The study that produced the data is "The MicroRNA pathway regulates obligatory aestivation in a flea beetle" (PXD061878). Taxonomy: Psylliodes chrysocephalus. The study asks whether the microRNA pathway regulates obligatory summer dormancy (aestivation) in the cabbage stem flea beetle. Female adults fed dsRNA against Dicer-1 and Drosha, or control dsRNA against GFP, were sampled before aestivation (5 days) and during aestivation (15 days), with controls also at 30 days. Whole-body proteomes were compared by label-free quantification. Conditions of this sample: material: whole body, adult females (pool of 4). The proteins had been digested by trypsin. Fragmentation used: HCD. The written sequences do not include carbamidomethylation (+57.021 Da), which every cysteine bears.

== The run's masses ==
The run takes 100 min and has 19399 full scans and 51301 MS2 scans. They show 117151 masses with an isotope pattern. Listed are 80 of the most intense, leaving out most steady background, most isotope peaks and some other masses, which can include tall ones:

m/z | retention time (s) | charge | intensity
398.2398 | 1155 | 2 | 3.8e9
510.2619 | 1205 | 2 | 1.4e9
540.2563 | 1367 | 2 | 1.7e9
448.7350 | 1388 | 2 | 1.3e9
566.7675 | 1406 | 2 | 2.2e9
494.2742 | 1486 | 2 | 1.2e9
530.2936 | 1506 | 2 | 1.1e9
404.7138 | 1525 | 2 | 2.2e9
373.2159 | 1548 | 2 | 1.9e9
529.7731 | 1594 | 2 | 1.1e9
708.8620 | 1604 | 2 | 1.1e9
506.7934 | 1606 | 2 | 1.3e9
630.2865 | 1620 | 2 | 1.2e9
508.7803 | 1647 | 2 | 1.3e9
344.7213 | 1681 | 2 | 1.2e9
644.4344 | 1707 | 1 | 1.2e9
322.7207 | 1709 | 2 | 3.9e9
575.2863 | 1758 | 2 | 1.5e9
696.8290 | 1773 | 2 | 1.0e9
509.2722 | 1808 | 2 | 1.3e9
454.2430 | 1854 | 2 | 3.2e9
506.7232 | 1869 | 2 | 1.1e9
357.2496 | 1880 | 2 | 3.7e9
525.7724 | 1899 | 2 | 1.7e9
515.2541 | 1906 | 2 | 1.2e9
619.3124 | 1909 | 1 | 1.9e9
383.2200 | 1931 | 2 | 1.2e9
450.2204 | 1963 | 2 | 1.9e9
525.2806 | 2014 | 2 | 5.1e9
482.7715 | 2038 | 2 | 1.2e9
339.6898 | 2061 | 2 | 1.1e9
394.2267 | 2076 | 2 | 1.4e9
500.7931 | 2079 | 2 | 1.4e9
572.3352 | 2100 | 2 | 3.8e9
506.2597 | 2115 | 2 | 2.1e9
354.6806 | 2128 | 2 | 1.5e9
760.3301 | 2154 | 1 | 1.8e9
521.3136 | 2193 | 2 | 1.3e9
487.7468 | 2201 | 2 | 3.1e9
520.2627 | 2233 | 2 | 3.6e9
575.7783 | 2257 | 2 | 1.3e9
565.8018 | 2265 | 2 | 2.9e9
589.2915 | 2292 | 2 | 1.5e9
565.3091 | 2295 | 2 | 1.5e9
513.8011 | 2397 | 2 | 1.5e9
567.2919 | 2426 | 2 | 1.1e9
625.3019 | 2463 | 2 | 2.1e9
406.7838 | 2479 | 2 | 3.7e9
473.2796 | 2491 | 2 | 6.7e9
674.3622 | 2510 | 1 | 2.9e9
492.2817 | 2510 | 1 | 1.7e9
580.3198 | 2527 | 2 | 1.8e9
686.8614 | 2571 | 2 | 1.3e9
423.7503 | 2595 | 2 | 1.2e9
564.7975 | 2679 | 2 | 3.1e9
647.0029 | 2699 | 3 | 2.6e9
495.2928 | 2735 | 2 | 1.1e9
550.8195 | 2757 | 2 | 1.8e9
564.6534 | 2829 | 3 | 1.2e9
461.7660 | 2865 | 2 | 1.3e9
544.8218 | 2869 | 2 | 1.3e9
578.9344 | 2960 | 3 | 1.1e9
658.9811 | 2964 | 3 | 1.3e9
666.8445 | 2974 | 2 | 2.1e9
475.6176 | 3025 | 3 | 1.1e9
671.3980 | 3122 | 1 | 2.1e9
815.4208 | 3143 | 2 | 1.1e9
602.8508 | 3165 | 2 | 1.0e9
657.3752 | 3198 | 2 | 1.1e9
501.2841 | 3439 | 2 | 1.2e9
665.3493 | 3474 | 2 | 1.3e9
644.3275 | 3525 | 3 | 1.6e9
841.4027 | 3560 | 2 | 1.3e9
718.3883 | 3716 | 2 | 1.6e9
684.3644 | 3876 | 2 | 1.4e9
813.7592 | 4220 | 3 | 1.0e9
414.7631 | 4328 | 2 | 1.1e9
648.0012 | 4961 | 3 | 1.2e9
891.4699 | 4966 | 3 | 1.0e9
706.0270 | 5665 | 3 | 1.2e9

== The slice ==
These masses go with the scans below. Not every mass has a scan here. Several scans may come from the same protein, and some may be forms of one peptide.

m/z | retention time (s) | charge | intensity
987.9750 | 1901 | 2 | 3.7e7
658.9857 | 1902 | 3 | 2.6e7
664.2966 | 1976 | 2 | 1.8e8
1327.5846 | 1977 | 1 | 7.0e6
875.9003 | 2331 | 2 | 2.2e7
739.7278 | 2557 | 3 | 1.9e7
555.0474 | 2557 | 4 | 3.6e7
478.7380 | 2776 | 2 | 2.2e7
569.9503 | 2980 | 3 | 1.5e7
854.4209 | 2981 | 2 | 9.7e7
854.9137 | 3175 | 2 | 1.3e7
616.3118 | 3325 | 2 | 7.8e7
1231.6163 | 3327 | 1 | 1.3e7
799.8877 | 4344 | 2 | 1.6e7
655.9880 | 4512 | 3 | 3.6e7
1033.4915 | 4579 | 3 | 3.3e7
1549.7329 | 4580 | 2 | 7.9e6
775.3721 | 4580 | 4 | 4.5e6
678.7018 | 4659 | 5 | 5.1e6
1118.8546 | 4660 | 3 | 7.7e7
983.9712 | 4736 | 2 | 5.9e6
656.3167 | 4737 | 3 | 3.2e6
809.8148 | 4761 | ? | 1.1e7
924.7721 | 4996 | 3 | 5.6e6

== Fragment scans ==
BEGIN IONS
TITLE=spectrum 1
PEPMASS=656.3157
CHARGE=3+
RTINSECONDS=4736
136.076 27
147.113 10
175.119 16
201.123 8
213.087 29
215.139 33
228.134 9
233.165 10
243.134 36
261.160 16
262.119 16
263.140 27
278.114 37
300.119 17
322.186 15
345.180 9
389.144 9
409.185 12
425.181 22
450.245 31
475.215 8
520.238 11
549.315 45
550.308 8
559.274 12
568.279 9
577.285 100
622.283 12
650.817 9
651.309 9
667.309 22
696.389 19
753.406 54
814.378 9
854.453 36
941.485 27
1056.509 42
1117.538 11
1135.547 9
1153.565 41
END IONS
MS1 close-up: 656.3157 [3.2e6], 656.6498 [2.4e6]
Matched peaks: 175.119 is y1 +R; 322.186 is y2 +F; 450.245 is y3 +Q; 549.315 is y4 +V; 696.389 is y5 +F; 753.406 is y6 +G; 854.453 is y7 +T; 941.485 is y8 +S; 1056.509 is y9 +N[+0.9840]; 1153.565 is y10 +P; 577.285 is y10^2; 650.817 is y11^2 +F; 243.134 is b2 +LE; 520.238 is b4 +YN; 667.309 is b5 +F; 814.378 is b6 +F; 1135.547 is y10-18; 568.279 is y10-18^2; 215.139 is a2; 213.087 is PN[+0.9840] internal; 228.134 is VQ internal; 262.119 is NF internal; 278.114 is YN internal; 300.119 is PN[+0.9840]S internal; 409.185 is NFF internal; 425.181 is YNF internal; 136.076 is immonium Y
Likeliest peptide: LEYNFFPN[+0.9840]STGFVQFR (prob. 99%)

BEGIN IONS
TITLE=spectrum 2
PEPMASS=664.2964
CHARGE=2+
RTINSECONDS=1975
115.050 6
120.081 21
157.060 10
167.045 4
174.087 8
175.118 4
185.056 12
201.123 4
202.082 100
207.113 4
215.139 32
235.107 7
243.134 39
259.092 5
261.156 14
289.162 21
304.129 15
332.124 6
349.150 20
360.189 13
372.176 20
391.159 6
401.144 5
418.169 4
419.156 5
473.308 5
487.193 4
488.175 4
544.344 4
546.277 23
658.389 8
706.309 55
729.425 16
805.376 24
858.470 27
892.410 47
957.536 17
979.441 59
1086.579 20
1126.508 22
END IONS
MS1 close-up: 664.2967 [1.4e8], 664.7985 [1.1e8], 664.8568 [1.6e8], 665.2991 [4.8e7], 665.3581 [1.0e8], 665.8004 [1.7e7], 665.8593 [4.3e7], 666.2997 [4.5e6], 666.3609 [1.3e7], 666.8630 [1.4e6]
Matched peaks: 175.118 is y1 +R; 289.162 is y3 +GG; 546.277 is y5 +WA; 706.309 is y6 +C; 805.376 is y7 +V; 892.410 is y8 +S; 979.441 is y9 +S; 1126.508 is y10 +F; 202.082 is b2 +SN; 349.150 is b3 +F; 185.056 is b2-17; 332.124 is b3-17; 418.169 is b4-18; 419.156 is b4-17; 174.087 is a2; 115.050 is GG internal; 207.113 is FS-28 internal; 235.107 is FS internal; 120.081 is immonium F
Likeliest peptide: SNFSSVCWAGGR (prob. 99%)
Further peaks fit a co-eluting peptide: LEEVEANAIVGGK (2+, m/z 664.86): 243.134 is b2; 261.156 is y3; 372.176 is b3; 473.308 is y5; 544.344 is y6; 658.389 is y7; 729.425 is y8; 858.470 is y9; 957.536 is y10; 1086.579 is y11

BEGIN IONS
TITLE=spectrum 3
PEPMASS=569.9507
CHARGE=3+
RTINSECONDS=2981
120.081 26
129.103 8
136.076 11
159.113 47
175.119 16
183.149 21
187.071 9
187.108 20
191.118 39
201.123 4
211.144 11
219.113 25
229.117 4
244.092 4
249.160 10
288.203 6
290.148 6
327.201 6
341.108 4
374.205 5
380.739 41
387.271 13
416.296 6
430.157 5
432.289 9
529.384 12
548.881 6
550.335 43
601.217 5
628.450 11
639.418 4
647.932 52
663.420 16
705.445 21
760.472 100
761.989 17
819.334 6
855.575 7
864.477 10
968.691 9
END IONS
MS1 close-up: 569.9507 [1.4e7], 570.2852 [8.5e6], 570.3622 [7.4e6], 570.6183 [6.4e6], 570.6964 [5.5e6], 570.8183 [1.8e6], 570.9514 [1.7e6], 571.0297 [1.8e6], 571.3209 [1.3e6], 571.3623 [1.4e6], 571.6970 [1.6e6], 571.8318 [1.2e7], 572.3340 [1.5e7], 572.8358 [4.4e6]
Matched peaks: 175.119 is y1 +R; 288.203 is y2 +I; 387.271 is y3 +V; 550.335 is y4 +Y; 663.420 is y5 +L; 760.472 is y6 +P; 380.739 is y6^2; 219.113 is b2 +AF; 290.148 is b3 +A; 819.334 is b9; 191.118 is a2; 183.149 is PL-28 internal; 187.071 is GE internal; 211.144 is PL internal; 244.092 is GGE internal; 374.205 is PLY internal; 120.081 is immonium F; 136.076 is immonium Y
Likeliest peptide: AFAGGEDNGEPLYVIR (prob. 99%)

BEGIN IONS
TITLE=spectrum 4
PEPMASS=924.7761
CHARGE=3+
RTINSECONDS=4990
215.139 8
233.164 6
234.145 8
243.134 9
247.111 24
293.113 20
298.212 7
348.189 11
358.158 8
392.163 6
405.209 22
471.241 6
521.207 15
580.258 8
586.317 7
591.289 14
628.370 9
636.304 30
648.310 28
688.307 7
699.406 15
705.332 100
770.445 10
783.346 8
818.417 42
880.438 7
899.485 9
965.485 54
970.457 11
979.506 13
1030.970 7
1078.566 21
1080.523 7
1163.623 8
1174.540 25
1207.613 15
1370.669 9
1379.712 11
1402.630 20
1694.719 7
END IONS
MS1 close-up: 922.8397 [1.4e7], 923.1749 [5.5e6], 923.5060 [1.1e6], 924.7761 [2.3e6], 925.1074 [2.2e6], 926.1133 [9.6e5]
Matched peaks: 234.145 is y2 +SK; 348.189 is y3 +N; 405.209 is y4 +G; 591.289 is y5 +W; 648.310 is y6 +G; 705.332 is y7 +G; 818.417 is y8 +L; 965.485 is y9 +F; 1078.566 is y10 +I; 1207.613 is y11 +E; 1370.669 is y12 +Y; 298.212 is b3 +IAL; 628.370 is b6 +TTQ; 699.406 is b7 +A; 770.445 is b8 +A; 899.485 is b9 +E; 1174.540 is b11 +CD; 1402.630 is b13 +PM; 688.307 is y7-17; 215.139 is LT internal; 243.134 is EI internal; 293.113 is YE internal; 392.163 is PMY internal; 521.207 is PMYE internal
Likeliest peptide: IALTTQAAECDPMYEIFLGGWGNSK (prob. 99%)

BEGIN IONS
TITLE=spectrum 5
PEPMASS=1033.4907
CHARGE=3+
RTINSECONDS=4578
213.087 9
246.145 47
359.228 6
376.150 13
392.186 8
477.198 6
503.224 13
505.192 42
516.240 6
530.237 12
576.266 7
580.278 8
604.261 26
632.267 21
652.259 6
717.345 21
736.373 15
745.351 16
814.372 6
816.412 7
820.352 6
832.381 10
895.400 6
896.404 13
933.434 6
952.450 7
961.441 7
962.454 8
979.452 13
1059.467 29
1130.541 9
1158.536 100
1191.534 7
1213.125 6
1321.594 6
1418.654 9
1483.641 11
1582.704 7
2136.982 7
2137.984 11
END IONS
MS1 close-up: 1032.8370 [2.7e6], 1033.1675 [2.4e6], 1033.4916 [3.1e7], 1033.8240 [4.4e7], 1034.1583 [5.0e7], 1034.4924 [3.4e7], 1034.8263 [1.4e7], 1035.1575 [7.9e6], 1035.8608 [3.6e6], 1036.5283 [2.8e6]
Matched peaks: 246.145 is y2 +VQ; 359.228 is y3 +L; 580.278 is b5; 736.373 is b7 +GV; 896.404 is b8 +C; 1059.467 is b9 +Y; 530.237 is b9^2; 1158.536 is b10 +V; 1418.654 is b12 +PY; 895.400 is b16^2; 2136.982 is b19 +LSF; 1130.541 is a10; 213.087 is PD internal; 376.150 is PDY internal; 503.224 is PYGGQ internal; 505.192 is PDYE internal; 604.261 is PDYEV internal; 632.267 is PYGGQE internal; 717.345 is PDYEVL internal; 2137.984 is b19 isotope
Likeliest peptide: VQQSHGVCYVPYGGQELSFPDYEVLVQ (prob. 90%)

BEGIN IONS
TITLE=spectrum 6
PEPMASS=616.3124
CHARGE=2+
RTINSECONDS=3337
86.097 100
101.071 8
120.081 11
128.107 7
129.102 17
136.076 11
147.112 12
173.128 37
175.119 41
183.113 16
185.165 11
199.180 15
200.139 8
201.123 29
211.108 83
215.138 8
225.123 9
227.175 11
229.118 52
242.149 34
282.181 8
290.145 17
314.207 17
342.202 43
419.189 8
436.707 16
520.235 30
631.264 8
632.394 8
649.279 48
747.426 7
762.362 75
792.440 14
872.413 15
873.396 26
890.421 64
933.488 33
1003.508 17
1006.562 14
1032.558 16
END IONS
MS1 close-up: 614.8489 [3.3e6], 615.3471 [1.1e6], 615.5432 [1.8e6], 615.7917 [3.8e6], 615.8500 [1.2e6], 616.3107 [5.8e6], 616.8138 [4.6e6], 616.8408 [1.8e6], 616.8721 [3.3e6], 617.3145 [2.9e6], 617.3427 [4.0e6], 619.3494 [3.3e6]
Matched peaks: 175.119 is y1 +R; 290.145 is y2 +D; 419.189 is y3 +E; 520.235 is y4 +T; 649.279 is y5 +E; 762.362 is y6 +L; 890.421 is y7 +Q; 1003.508 is y8 +I; 229.118 is b2 +[+42.0106]-SV; 342.202 is b3 +I; 631.264 is y5-18; 872.413 is y7-18; 873.396 is y7-17; 436.707 is y7-18^2; 211.108 is b2-18; 201.123 is a2; 314.207 is a3; 242.149 is IQ internal; 86.097 is immonium L/I; 101.071 is immonium Q
Likeliest peptide: [+42.0106]-SVIQLETEDR (prob. 99%)

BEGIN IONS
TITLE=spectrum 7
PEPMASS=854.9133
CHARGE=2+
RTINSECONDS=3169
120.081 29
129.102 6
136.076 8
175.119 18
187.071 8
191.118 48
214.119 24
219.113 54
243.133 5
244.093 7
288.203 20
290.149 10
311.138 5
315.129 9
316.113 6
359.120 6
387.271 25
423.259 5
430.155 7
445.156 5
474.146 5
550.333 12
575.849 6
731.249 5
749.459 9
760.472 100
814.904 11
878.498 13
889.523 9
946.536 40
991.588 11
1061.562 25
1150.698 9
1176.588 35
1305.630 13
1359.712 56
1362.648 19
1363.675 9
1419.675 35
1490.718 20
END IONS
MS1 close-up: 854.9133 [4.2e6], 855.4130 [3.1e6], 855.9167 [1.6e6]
Compared with scan 3, this peptide measures about 0.98 Da heavier. The peaks in common include that scan's b2, b3, y1, y2, y3, y4 and y6.
Matched peaks: 175.119 is y1 +R; 288.203 is y2 +I; 387.271 is y3 +V; 550.333 is y4 +Y; 760.472 is y6 +PL; 946.536 is y8 +GE; 1061.562 is y9 +N[+0.9840]; 1176.588 is y10 +D; 1305.630 is y11 +E; 1362.648 is y12 +G; 1419.675 is y13 +G; 1490.718 is y14 +A; 219.113 is b2 +AF; 290.149 is b3 +A; 191.118 is a2; 187.071 is GE internal; 244.093 is GGE internal; 315.129 is AGGE internal; 359.120 is GGED internal; 120.081 is immonium F; 136.076 is immonium Y
Likeliest peptide: AFAGGEDN[+0.9840]GEPLYVIR (prob. 99%)

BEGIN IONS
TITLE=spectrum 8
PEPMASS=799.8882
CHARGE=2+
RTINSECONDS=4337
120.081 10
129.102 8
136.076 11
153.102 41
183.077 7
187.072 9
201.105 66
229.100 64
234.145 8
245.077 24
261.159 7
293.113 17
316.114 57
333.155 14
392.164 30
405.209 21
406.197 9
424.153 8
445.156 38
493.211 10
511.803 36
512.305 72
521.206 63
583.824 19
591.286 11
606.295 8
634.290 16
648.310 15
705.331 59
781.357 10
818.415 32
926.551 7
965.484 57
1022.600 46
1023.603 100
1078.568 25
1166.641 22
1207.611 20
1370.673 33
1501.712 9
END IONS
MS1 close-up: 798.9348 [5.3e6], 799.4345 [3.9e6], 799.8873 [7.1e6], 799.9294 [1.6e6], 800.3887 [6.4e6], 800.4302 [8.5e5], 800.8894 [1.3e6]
Compared with scan 4, the neutral mass is about 1173.54 Da lighter. The peaks in common include scan 4's y5, y6, y7, y8, y9, y10, y11 and y12.
Matched peaks: 234.145 is y2 +SK; 405.209 is y4 +GN; 591.286 is y5 +W; 648.310 is y6 +G; 705.331 is y7 +G; 818.415 is y8 +L; 965.484 is y9 +F; 1078.568 is y10 +I; 1207.611 is y11 +E; 1370.673 is y12 +Y; 1501.712 is y13 +M; 229.100 is b2 +PM; 392.164 is b3 +Y; 521.206 is b4 +E; 634.290 is b5 +I; 781.357 is b6 +F; 129.102 is y1-18; 201.105 is a2; 493.211 is a4; 606.295 is a5; 261.159 is IF internal; 293.113 is YE internal; 406.197 is YEI internal; 424.153 is MYE internal; 120.081 is immonium F; 136.076 is immonium Y
Likeliest peptide: PMYEIFLGGWGNSK (prob. 99%)

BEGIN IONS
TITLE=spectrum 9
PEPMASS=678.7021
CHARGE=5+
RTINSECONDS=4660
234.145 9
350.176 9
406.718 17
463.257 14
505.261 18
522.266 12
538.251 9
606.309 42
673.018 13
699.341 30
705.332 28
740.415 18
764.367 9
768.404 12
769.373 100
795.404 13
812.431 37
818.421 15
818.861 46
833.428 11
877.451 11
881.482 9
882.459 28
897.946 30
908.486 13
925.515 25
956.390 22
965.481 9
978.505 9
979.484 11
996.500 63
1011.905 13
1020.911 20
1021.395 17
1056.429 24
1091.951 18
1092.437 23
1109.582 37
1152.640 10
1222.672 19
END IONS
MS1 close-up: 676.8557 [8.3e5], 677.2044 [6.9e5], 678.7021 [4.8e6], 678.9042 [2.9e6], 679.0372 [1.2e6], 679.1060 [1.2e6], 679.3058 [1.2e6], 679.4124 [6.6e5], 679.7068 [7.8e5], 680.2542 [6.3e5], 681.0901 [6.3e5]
Matched peaks: 234.145 is y2 +SK; 705.332 is y7; 818.421 is y8 +L; 965.481 is y9 +F; 956.390 is y16^2; 1020.911 is y17^2 +E; 1056.429 is y18^2 +A; 764.367 is b8; 877.451 is b9 +L; 978.505 is b10 +T; 1091.951 is b20^2; 1011.905 is y17-18^2
Likeliest peptide: AANDAHIALTTQAAECDPMYEIFLGGWGNSK + a calcium ion in place of two protons (+37.947 Da) (site open) (prob. 40%); something unlisted (prob. 60%)

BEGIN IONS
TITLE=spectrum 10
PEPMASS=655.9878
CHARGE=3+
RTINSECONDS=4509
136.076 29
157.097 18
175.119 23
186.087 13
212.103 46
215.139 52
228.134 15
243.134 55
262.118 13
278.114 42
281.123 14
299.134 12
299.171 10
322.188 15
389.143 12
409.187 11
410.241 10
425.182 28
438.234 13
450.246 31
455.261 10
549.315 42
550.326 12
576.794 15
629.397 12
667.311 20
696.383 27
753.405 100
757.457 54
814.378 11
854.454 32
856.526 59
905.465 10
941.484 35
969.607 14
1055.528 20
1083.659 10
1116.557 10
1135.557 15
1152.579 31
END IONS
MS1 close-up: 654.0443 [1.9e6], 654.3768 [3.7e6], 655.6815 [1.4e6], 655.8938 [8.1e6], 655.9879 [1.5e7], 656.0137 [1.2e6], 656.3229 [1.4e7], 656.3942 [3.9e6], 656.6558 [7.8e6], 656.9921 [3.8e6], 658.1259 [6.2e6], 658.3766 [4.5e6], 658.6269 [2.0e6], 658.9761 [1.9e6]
Compared with scan 1, this peptide measures about 0.98 Da lighter. Shared peaks include that scan's y1, y2, y3, y4, y5, y6, y7 and y8. Moved by the same mass, divided by the ion's charge: scan 1's y9 to 1055.528, y10 to 1152.579, y10^2 to 576.794.
Matched peaks: 175.119 is y1 +R; 322.188 is y2 +F; 450.246 is y3 +Q; 549.315 is y4 +V; 696.383 is y5 +F; 753.405 is y6 +G; 854.454 is y7 +T; 941.484 is y8 +S; 1055.528 is y9 +N; 1152.579 is y10 +P; 576.794 is y10^2; 243.134 is b2 +LE; 667.311 is b5 +YNF; 814.378 is b6 +F; 1135.557 is y10-17; 215.139 is a2; 212.103 is PN internal; 228.134 is VQ internal; 262.118 is NF internal; 278.114 is YN internal; 281.123 is PNS-18 internal; 299.134 is PNS internal; 409.187 is NFF internal; 425.182 is YNF internal; 136.076 is immonium Y
Likeliest peptide: LEYNFFPNSTGFVQFR (prob. 99%)

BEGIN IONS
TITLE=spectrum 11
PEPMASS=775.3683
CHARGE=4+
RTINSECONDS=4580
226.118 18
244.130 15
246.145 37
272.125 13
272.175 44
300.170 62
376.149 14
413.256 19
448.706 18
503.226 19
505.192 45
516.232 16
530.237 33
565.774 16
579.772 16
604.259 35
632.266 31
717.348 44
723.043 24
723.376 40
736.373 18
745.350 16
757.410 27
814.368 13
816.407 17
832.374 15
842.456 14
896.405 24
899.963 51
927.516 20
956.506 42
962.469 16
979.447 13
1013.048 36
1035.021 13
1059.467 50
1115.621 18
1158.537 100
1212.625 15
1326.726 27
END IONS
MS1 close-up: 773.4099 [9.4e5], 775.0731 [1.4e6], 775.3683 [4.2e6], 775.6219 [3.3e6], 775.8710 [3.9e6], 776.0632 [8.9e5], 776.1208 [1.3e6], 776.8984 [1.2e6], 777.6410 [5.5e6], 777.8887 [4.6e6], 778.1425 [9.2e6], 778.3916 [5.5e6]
Same neutral mass as scan 5, at another charge and at about the same time. The peaks in common include scan 5's b7, b8, b9, b9^2, b10 and y2.
Matched peaks: 246.145 is y2 +VQ; 736.373 is b7; 896.405 is b8 +C; 448.706 is b8^2; 1059.467 is b9 +Y; 530.237 is b9^2; 1158.537 is b10 +V; 579.772 is b10^2; 376.149 is PDY internal; 503.226 is PYGGQ internal; 505.192 is PDYE internal; 604.259 is PDYEV internal; 632.266 is PYGGQE internal; 717.348 is PDYEVL internal
Likeliest peptide: VQQSHGVCYVPYGGQELSFPDYEVLVQ (prob. 60%); something unlisted (prob. 40%)

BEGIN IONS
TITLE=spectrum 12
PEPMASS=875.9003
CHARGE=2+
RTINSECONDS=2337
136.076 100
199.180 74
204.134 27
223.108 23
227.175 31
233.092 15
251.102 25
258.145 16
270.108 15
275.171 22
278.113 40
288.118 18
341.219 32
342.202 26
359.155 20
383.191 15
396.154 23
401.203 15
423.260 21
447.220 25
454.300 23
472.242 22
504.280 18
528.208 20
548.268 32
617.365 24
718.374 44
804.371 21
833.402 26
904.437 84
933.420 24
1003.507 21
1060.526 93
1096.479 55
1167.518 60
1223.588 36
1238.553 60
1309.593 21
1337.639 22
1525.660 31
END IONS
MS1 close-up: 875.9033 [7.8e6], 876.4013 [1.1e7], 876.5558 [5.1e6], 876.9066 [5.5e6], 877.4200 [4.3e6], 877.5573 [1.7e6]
Matched peaks: 275.171 is y2 +QK; 447.220 is y4 +GD; 548.268 is y5 +T; 718.374 is y7 +GL; 833.402 is y8 +D; 904.437 is y9 +A; 1003.507 is y10 +V; 1060.526 is y11 +G; 1223.588 is y12 +Y; 1337.639 is y13 +N; 251.102 is b2 +YS; 528.208 is b4 +YN; 258.145 is y2-17; 233.092 is b2-18; 396.154 is b3-18; 223.108 is a2; 278.113 is YN internal; 136.076 is immonium Y
Likeliest peptide: YSYNYGVADGLTGDQK (prob. 99%)
Further peaks fit a co-eluting peptide: LIDTAAAYENEEDIGK (2+, m/z 876.42): 204.134 is y2; 227.175 is b2; 342.202 is b3; 804.371 is y7; 933.420 is y8; 1096.479 is y9; 1167.518 is y10; 1238.553 is y11; 1309.593 is y12; 1525.660 is y14

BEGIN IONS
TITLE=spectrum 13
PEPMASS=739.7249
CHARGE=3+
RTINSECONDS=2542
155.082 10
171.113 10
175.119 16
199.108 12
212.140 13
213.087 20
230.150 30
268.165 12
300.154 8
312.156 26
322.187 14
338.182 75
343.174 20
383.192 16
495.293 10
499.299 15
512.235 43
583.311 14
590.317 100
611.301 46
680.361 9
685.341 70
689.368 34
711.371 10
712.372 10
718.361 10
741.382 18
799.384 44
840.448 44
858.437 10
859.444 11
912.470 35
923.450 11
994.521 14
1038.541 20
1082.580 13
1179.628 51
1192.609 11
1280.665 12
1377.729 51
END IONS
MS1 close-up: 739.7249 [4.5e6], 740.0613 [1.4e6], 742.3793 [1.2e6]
Matched peaks: 175.119 is y1 +R; 322.187 is y2 +F; 685.341 is y5 +PHE; 343.174 is y5^2; 799.384 is y6 +N; 912.470 is y7 +L; 1082.580 is y9 +GI; 1179.628 is y10 +P; 590.317 is y10^2; 1280.665 is y11 +T; 1377.729 is y12 +P; 689.368 is y12^2; 994.521 is y18^2; 230.150 is b2 +TK; 741.382 is b7; 840.448 is b8 +V; 1038.541 is b10 +PT; 680.361 is y12-18^2; 212.140 is b2-18; 155.082 is PG internal; 171.113 is VA internal; 199.108 is PT internal; 213.087 is PD internal; 268.165 is PGI internal; 300.154 is VAE internal; 312.156 is PDV internal; 383.192 is PDVA internal; 495.293 is PGILN internal; 512.235 is PDVAE internal; 611.301 is PDVAEV internal
Likeliest peptide: TKPDVAEVPTPGILNPHEFR (prob. 99%)

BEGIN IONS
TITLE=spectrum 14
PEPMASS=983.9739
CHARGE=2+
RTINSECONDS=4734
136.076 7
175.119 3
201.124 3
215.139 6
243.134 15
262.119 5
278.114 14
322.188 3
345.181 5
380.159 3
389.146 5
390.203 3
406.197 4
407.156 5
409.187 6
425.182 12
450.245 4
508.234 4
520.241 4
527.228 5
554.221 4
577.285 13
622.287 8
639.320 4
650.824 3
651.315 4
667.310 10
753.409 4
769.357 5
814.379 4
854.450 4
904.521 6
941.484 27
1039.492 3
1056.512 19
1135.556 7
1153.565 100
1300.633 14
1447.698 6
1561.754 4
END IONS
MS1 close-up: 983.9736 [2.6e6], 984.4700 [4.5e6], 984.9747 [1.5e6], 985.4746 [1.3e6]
The same neutral mass as scan 1, in a different charge state and at about the same time. Shared peaks include that scan's y3, y6, y7, y8, y9, y10, y10^2 and y11^2.
Matched peaks: 175.119 is y1 +R; 322.188 is y2 +F; 450.245 is y3 +Q; 753.409 is y6 +GFV; 854.450 is y7 +T; 941.484 is y8 +S; 1056.512 is y9 +N[+0.9840]; 1153.565 is y10 +P; 577.285 is y10^2; 1300.633 is y11 +F; 650.824 is y11^2; 1447.698 is y12 +F; 1561.754 is y13 +N; 243.134 is b2 +LE; 406.197 is b3 +Y; 520.241 is b4 +N; 667.310 is b5 +F; 814.379 is b6 +F; 1039.492 is y9-17; 1135.556 is y10-18; 215.139 is a2; 262.119 is NF internal; 278.114 is YN internal; 389.146 is EYN-18 internal; 407.156 is EYN internal; 409.187 is NFF internal; 425.182 is YNF internal; 554.221 is EYNF internal; 136.076 is immonium Y
Likeliest peptide: LEYNFFPN[+0.9840]STGFVQFR (prob. 99%)

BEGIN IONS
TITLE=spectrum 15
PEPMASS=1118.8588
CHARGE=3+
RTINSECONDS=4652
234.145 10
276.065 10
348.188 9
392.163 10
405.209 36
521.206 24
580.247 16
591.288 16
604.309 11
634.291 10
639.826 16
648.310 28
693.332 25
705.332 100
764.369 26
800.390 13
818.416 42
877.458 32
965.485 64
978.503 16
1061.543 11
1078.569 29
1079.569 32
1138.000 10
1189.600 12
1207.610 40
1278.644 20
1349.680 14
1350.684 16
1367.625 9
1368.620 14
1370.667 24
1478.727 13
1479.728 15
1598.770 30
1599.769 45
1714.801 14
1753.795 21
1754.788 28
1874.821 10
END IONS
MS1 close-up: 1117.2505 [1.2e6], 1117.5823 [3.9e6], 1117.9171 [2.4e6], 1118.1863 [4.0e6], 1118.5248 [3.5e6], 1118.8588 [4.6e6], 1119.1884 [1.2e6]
Matched peaks: 234.145 is y2 +SK; 348.188 is y3 +N; 405.209 is y4 +G; 591.288 is y5 +W; 648.310 is y6 +G; 705.332 is y7 +G; 818.416 is y8 +L; 965.485 is y9 +F; 1078.569 is y10 +I; 1370.667 is y12 +YE; 1598.770 is y14 +PM; 580.247 is b6; 693.332 is b7 +I; 764.369 is b8 +A; 877.458 is b9 +L; 978.503 is b10 +T; 1207.610 is b12 +TQ; 604.309 is b12^2; 1278.644 is b13 +A; 639.826 is b13^2; 1349.680 is b14 +A; 1478.727 is b15 +E; 1753.795 is b17 +CD; 1061.543 is b11-18; 1189.600 is b12-18; 276.065 is CD internal; 392.163 is PMY internal; 521.206 is PMYE internal; 634.291 is PMYEI internal; 1079.569 is y10 isotope; 1350.684 is b14 isotope; 1479.728 is b15 isotope; 1599.769 is y14 isotope; 1754.788 is b17 isotope
Likeliest peptide: AANDAHIALTTQAAECDPMYEIFLGGWGNSK at M+3 (prob. 99%)

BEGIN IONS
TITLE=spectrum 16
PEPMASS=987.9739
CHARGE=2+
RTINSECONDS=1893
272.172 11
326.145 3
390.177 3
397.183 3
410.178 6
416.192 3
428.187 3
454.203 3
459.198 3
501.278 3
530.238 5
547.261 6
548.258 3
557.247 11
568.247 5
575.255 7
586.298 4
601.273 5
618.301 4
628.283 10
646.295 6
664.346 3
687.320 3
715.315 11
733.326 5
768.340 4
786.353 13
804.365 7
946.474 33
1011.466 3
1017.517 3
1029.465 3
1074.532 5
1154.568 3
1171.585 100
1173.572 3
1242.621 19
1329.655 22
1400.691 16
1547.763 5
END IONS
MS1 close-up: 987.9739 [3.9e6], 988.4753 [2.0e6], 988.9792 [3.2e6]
Matched peaks: 272.172 is y2 +PR; 501.278 is y4 +TQ; 664.346 is y5 +Y; 946.474 is y8 +PAN; 1017.517 is y9 +A; 1074.532 is y10 +G; 1171.585 is y11 +P; 586.298 is y11^2; 1242.621 is y12 +A; 1329.655 is y13 +S; 1400.691 is y14 +A; 1547.763 is y15 +F; 428.187 is b7; 575.255 is b8 +F; 646.295 is b9 +A; 733.326 is b10 +S; 804.365 is b11 +A; 1154.568 is y11-17; 410.178 is b7-18; 557.247 is b8-18; 628.283 is b9-18; 715.315 is b10-18; 786.353 is b11-18; 1011.466 is b14-18; 547.261 is a8; 618.301 is a9
Likeliest peptide: AGGAGGGFASAPGAPANYTQPR (prob. 99%)

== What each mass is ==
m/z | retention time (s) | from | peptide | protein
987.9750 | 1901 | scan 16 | AGGAGGGFASAPGAPANYTQPR | Farnesoic acid O-methyl transferase domain-containing protein (A0A9P0CVC4)
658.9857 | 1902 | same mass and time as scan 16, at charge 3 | AGGAGGGFASAPGAPANYTQPR | Farnesoic acid O-methyl transferase domain-containing protein (A0A9P0CVC4)
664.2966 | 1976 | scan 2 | SNFSSVCWAGGR | Farnesoic acid O-methyl transferase domain-containing protein (A0A9P0CVC4)
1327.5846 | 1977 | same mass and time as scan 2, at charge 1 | SNFSSVCWAGGR | Farnesoic acid O-methyl transferase domain-containing protein (A0A9P0CVC4)
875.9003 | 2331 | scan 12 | YSYNYGVADGLTGDQK | Uncharacterized protein (A0A9P0GCN1)
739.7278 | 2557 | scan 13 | TKPDVAEVPTPGILNPHEFR | Farnesoic acid O-methyl transferase domain-containing protein (A0A9P0CVC4)
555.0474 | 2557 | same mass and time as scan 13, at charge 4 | TKPDVAEVPTPGILNPHEFR | Farnesoic acid O-methyl transferase domain-containing protein (A0A9P0CVC4)
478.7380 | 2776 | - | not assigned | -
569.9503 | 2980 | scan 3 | AFAGGEDNGEPLYVIR | Farnesoic acid O-methyl transferase domain-containing protein (A0A9P0CVC4)
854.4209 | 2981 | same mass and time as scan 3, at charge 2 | AFAGGEDNGEPLYVIR | Farnesoic acid O-methyl transferase domain-containing protein (A0A9P0CVC4)
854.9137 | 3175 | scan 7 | AFAGGEDN[+0.9840]GEPLYVIR | Farnesoic acid O-methyl transferase domain-containing protein (A0A9P0CVC4)
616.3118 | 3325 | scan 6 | [+42.0106]-SVIQLETEDR | Farnesoic acid O-methyl transferase domain-containing protein (A0A9P0CVC4)
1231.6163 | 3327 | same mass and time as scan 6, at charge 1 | [+42.0106]-SVIQLETEDR | Farnesoic acid O-methyl transferase domain-containing protein (A0A9P0CVC4)
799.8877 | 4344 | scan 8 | PMYEIFLGGWGNSK | Farnesoic acid O-methyl transferase domain-containing protein (A0A9P0CVC4)
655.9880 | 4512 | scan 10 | LEYNFFPNSTGFVQFR | Farnesoic acid O-methyl transferase domain-containing protein (A0A9P0CVC4)
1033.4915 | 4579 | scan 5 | VQQSHGVCYVPYGGQELSFPDYEVLVQ | Farnesoic acid O-methyl transferase domain-containing protein (A0A9P0CVC4)
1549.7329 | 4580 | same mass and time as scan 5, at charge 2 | VQQSHGVCYVPYGGQELSFPDYEVLVQ | Farnesoic acid O-methyl transferase domain-containing protein (A0A9P0CVC4)
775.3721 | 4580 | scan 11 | VQQSHGVCYVPYGGQELSFPDYEVLVQ (uncertain) | Farnesoic acid O-methyl transferase domain-containing protein (A0A9P0CVC4), if the peptide is right
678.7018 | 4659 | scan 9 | AANDAHIALTTQAAECDPMYEIFLGGWGNSK, carrying a calcium ion in place of two protons (+37.947 Da) at an undetermined site (only a guess) | Farnesoic acid O-methyl transferase domain-containing protein (A0A9P0CVC4), if the peptide is right
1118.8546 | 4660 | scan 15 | AANDAHIALTTQAAECDPMYEIFLGGWGNSK at M+3 | Farnesoic acid O-methyl transferase domain-containing protein (A0A9P0CVC4)
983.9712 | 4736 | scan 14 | LEYNFFPN[+0.9840]STGFVQFR | Farnesoic acid O-methyl transferase domain-containing protein (A0A9P0CVC4)
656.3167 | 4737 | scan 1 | LEYNFFPN[+0.9840]STGFVQFR | Farnesoic acid O-methyl transferase domain-containing protein (A0A9P0CVC4)
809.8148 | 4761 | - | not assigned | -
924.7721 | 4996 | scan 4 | IALTTQAAECDPMYEIFLGGWGNSK | Farnesoic acid O-methyl transferase domain-containing protein (A0A9P0CVC4)

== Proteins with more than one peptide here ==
- Scans 1, 2, 3, 4, 5, 6, 7, 8, 10, 13, 14, 15 and 16: 10 peptides of Farnesoic acid O-methyl transferase domain-containing protein (PSYICH_LOCUS7491, A0A9P0CVC4). These scans cover residues 2-27, 30-60, 68-87, 142-175, 183-198 and 281-307 of its 307 residues. Scans 9 and 11 may belong here too.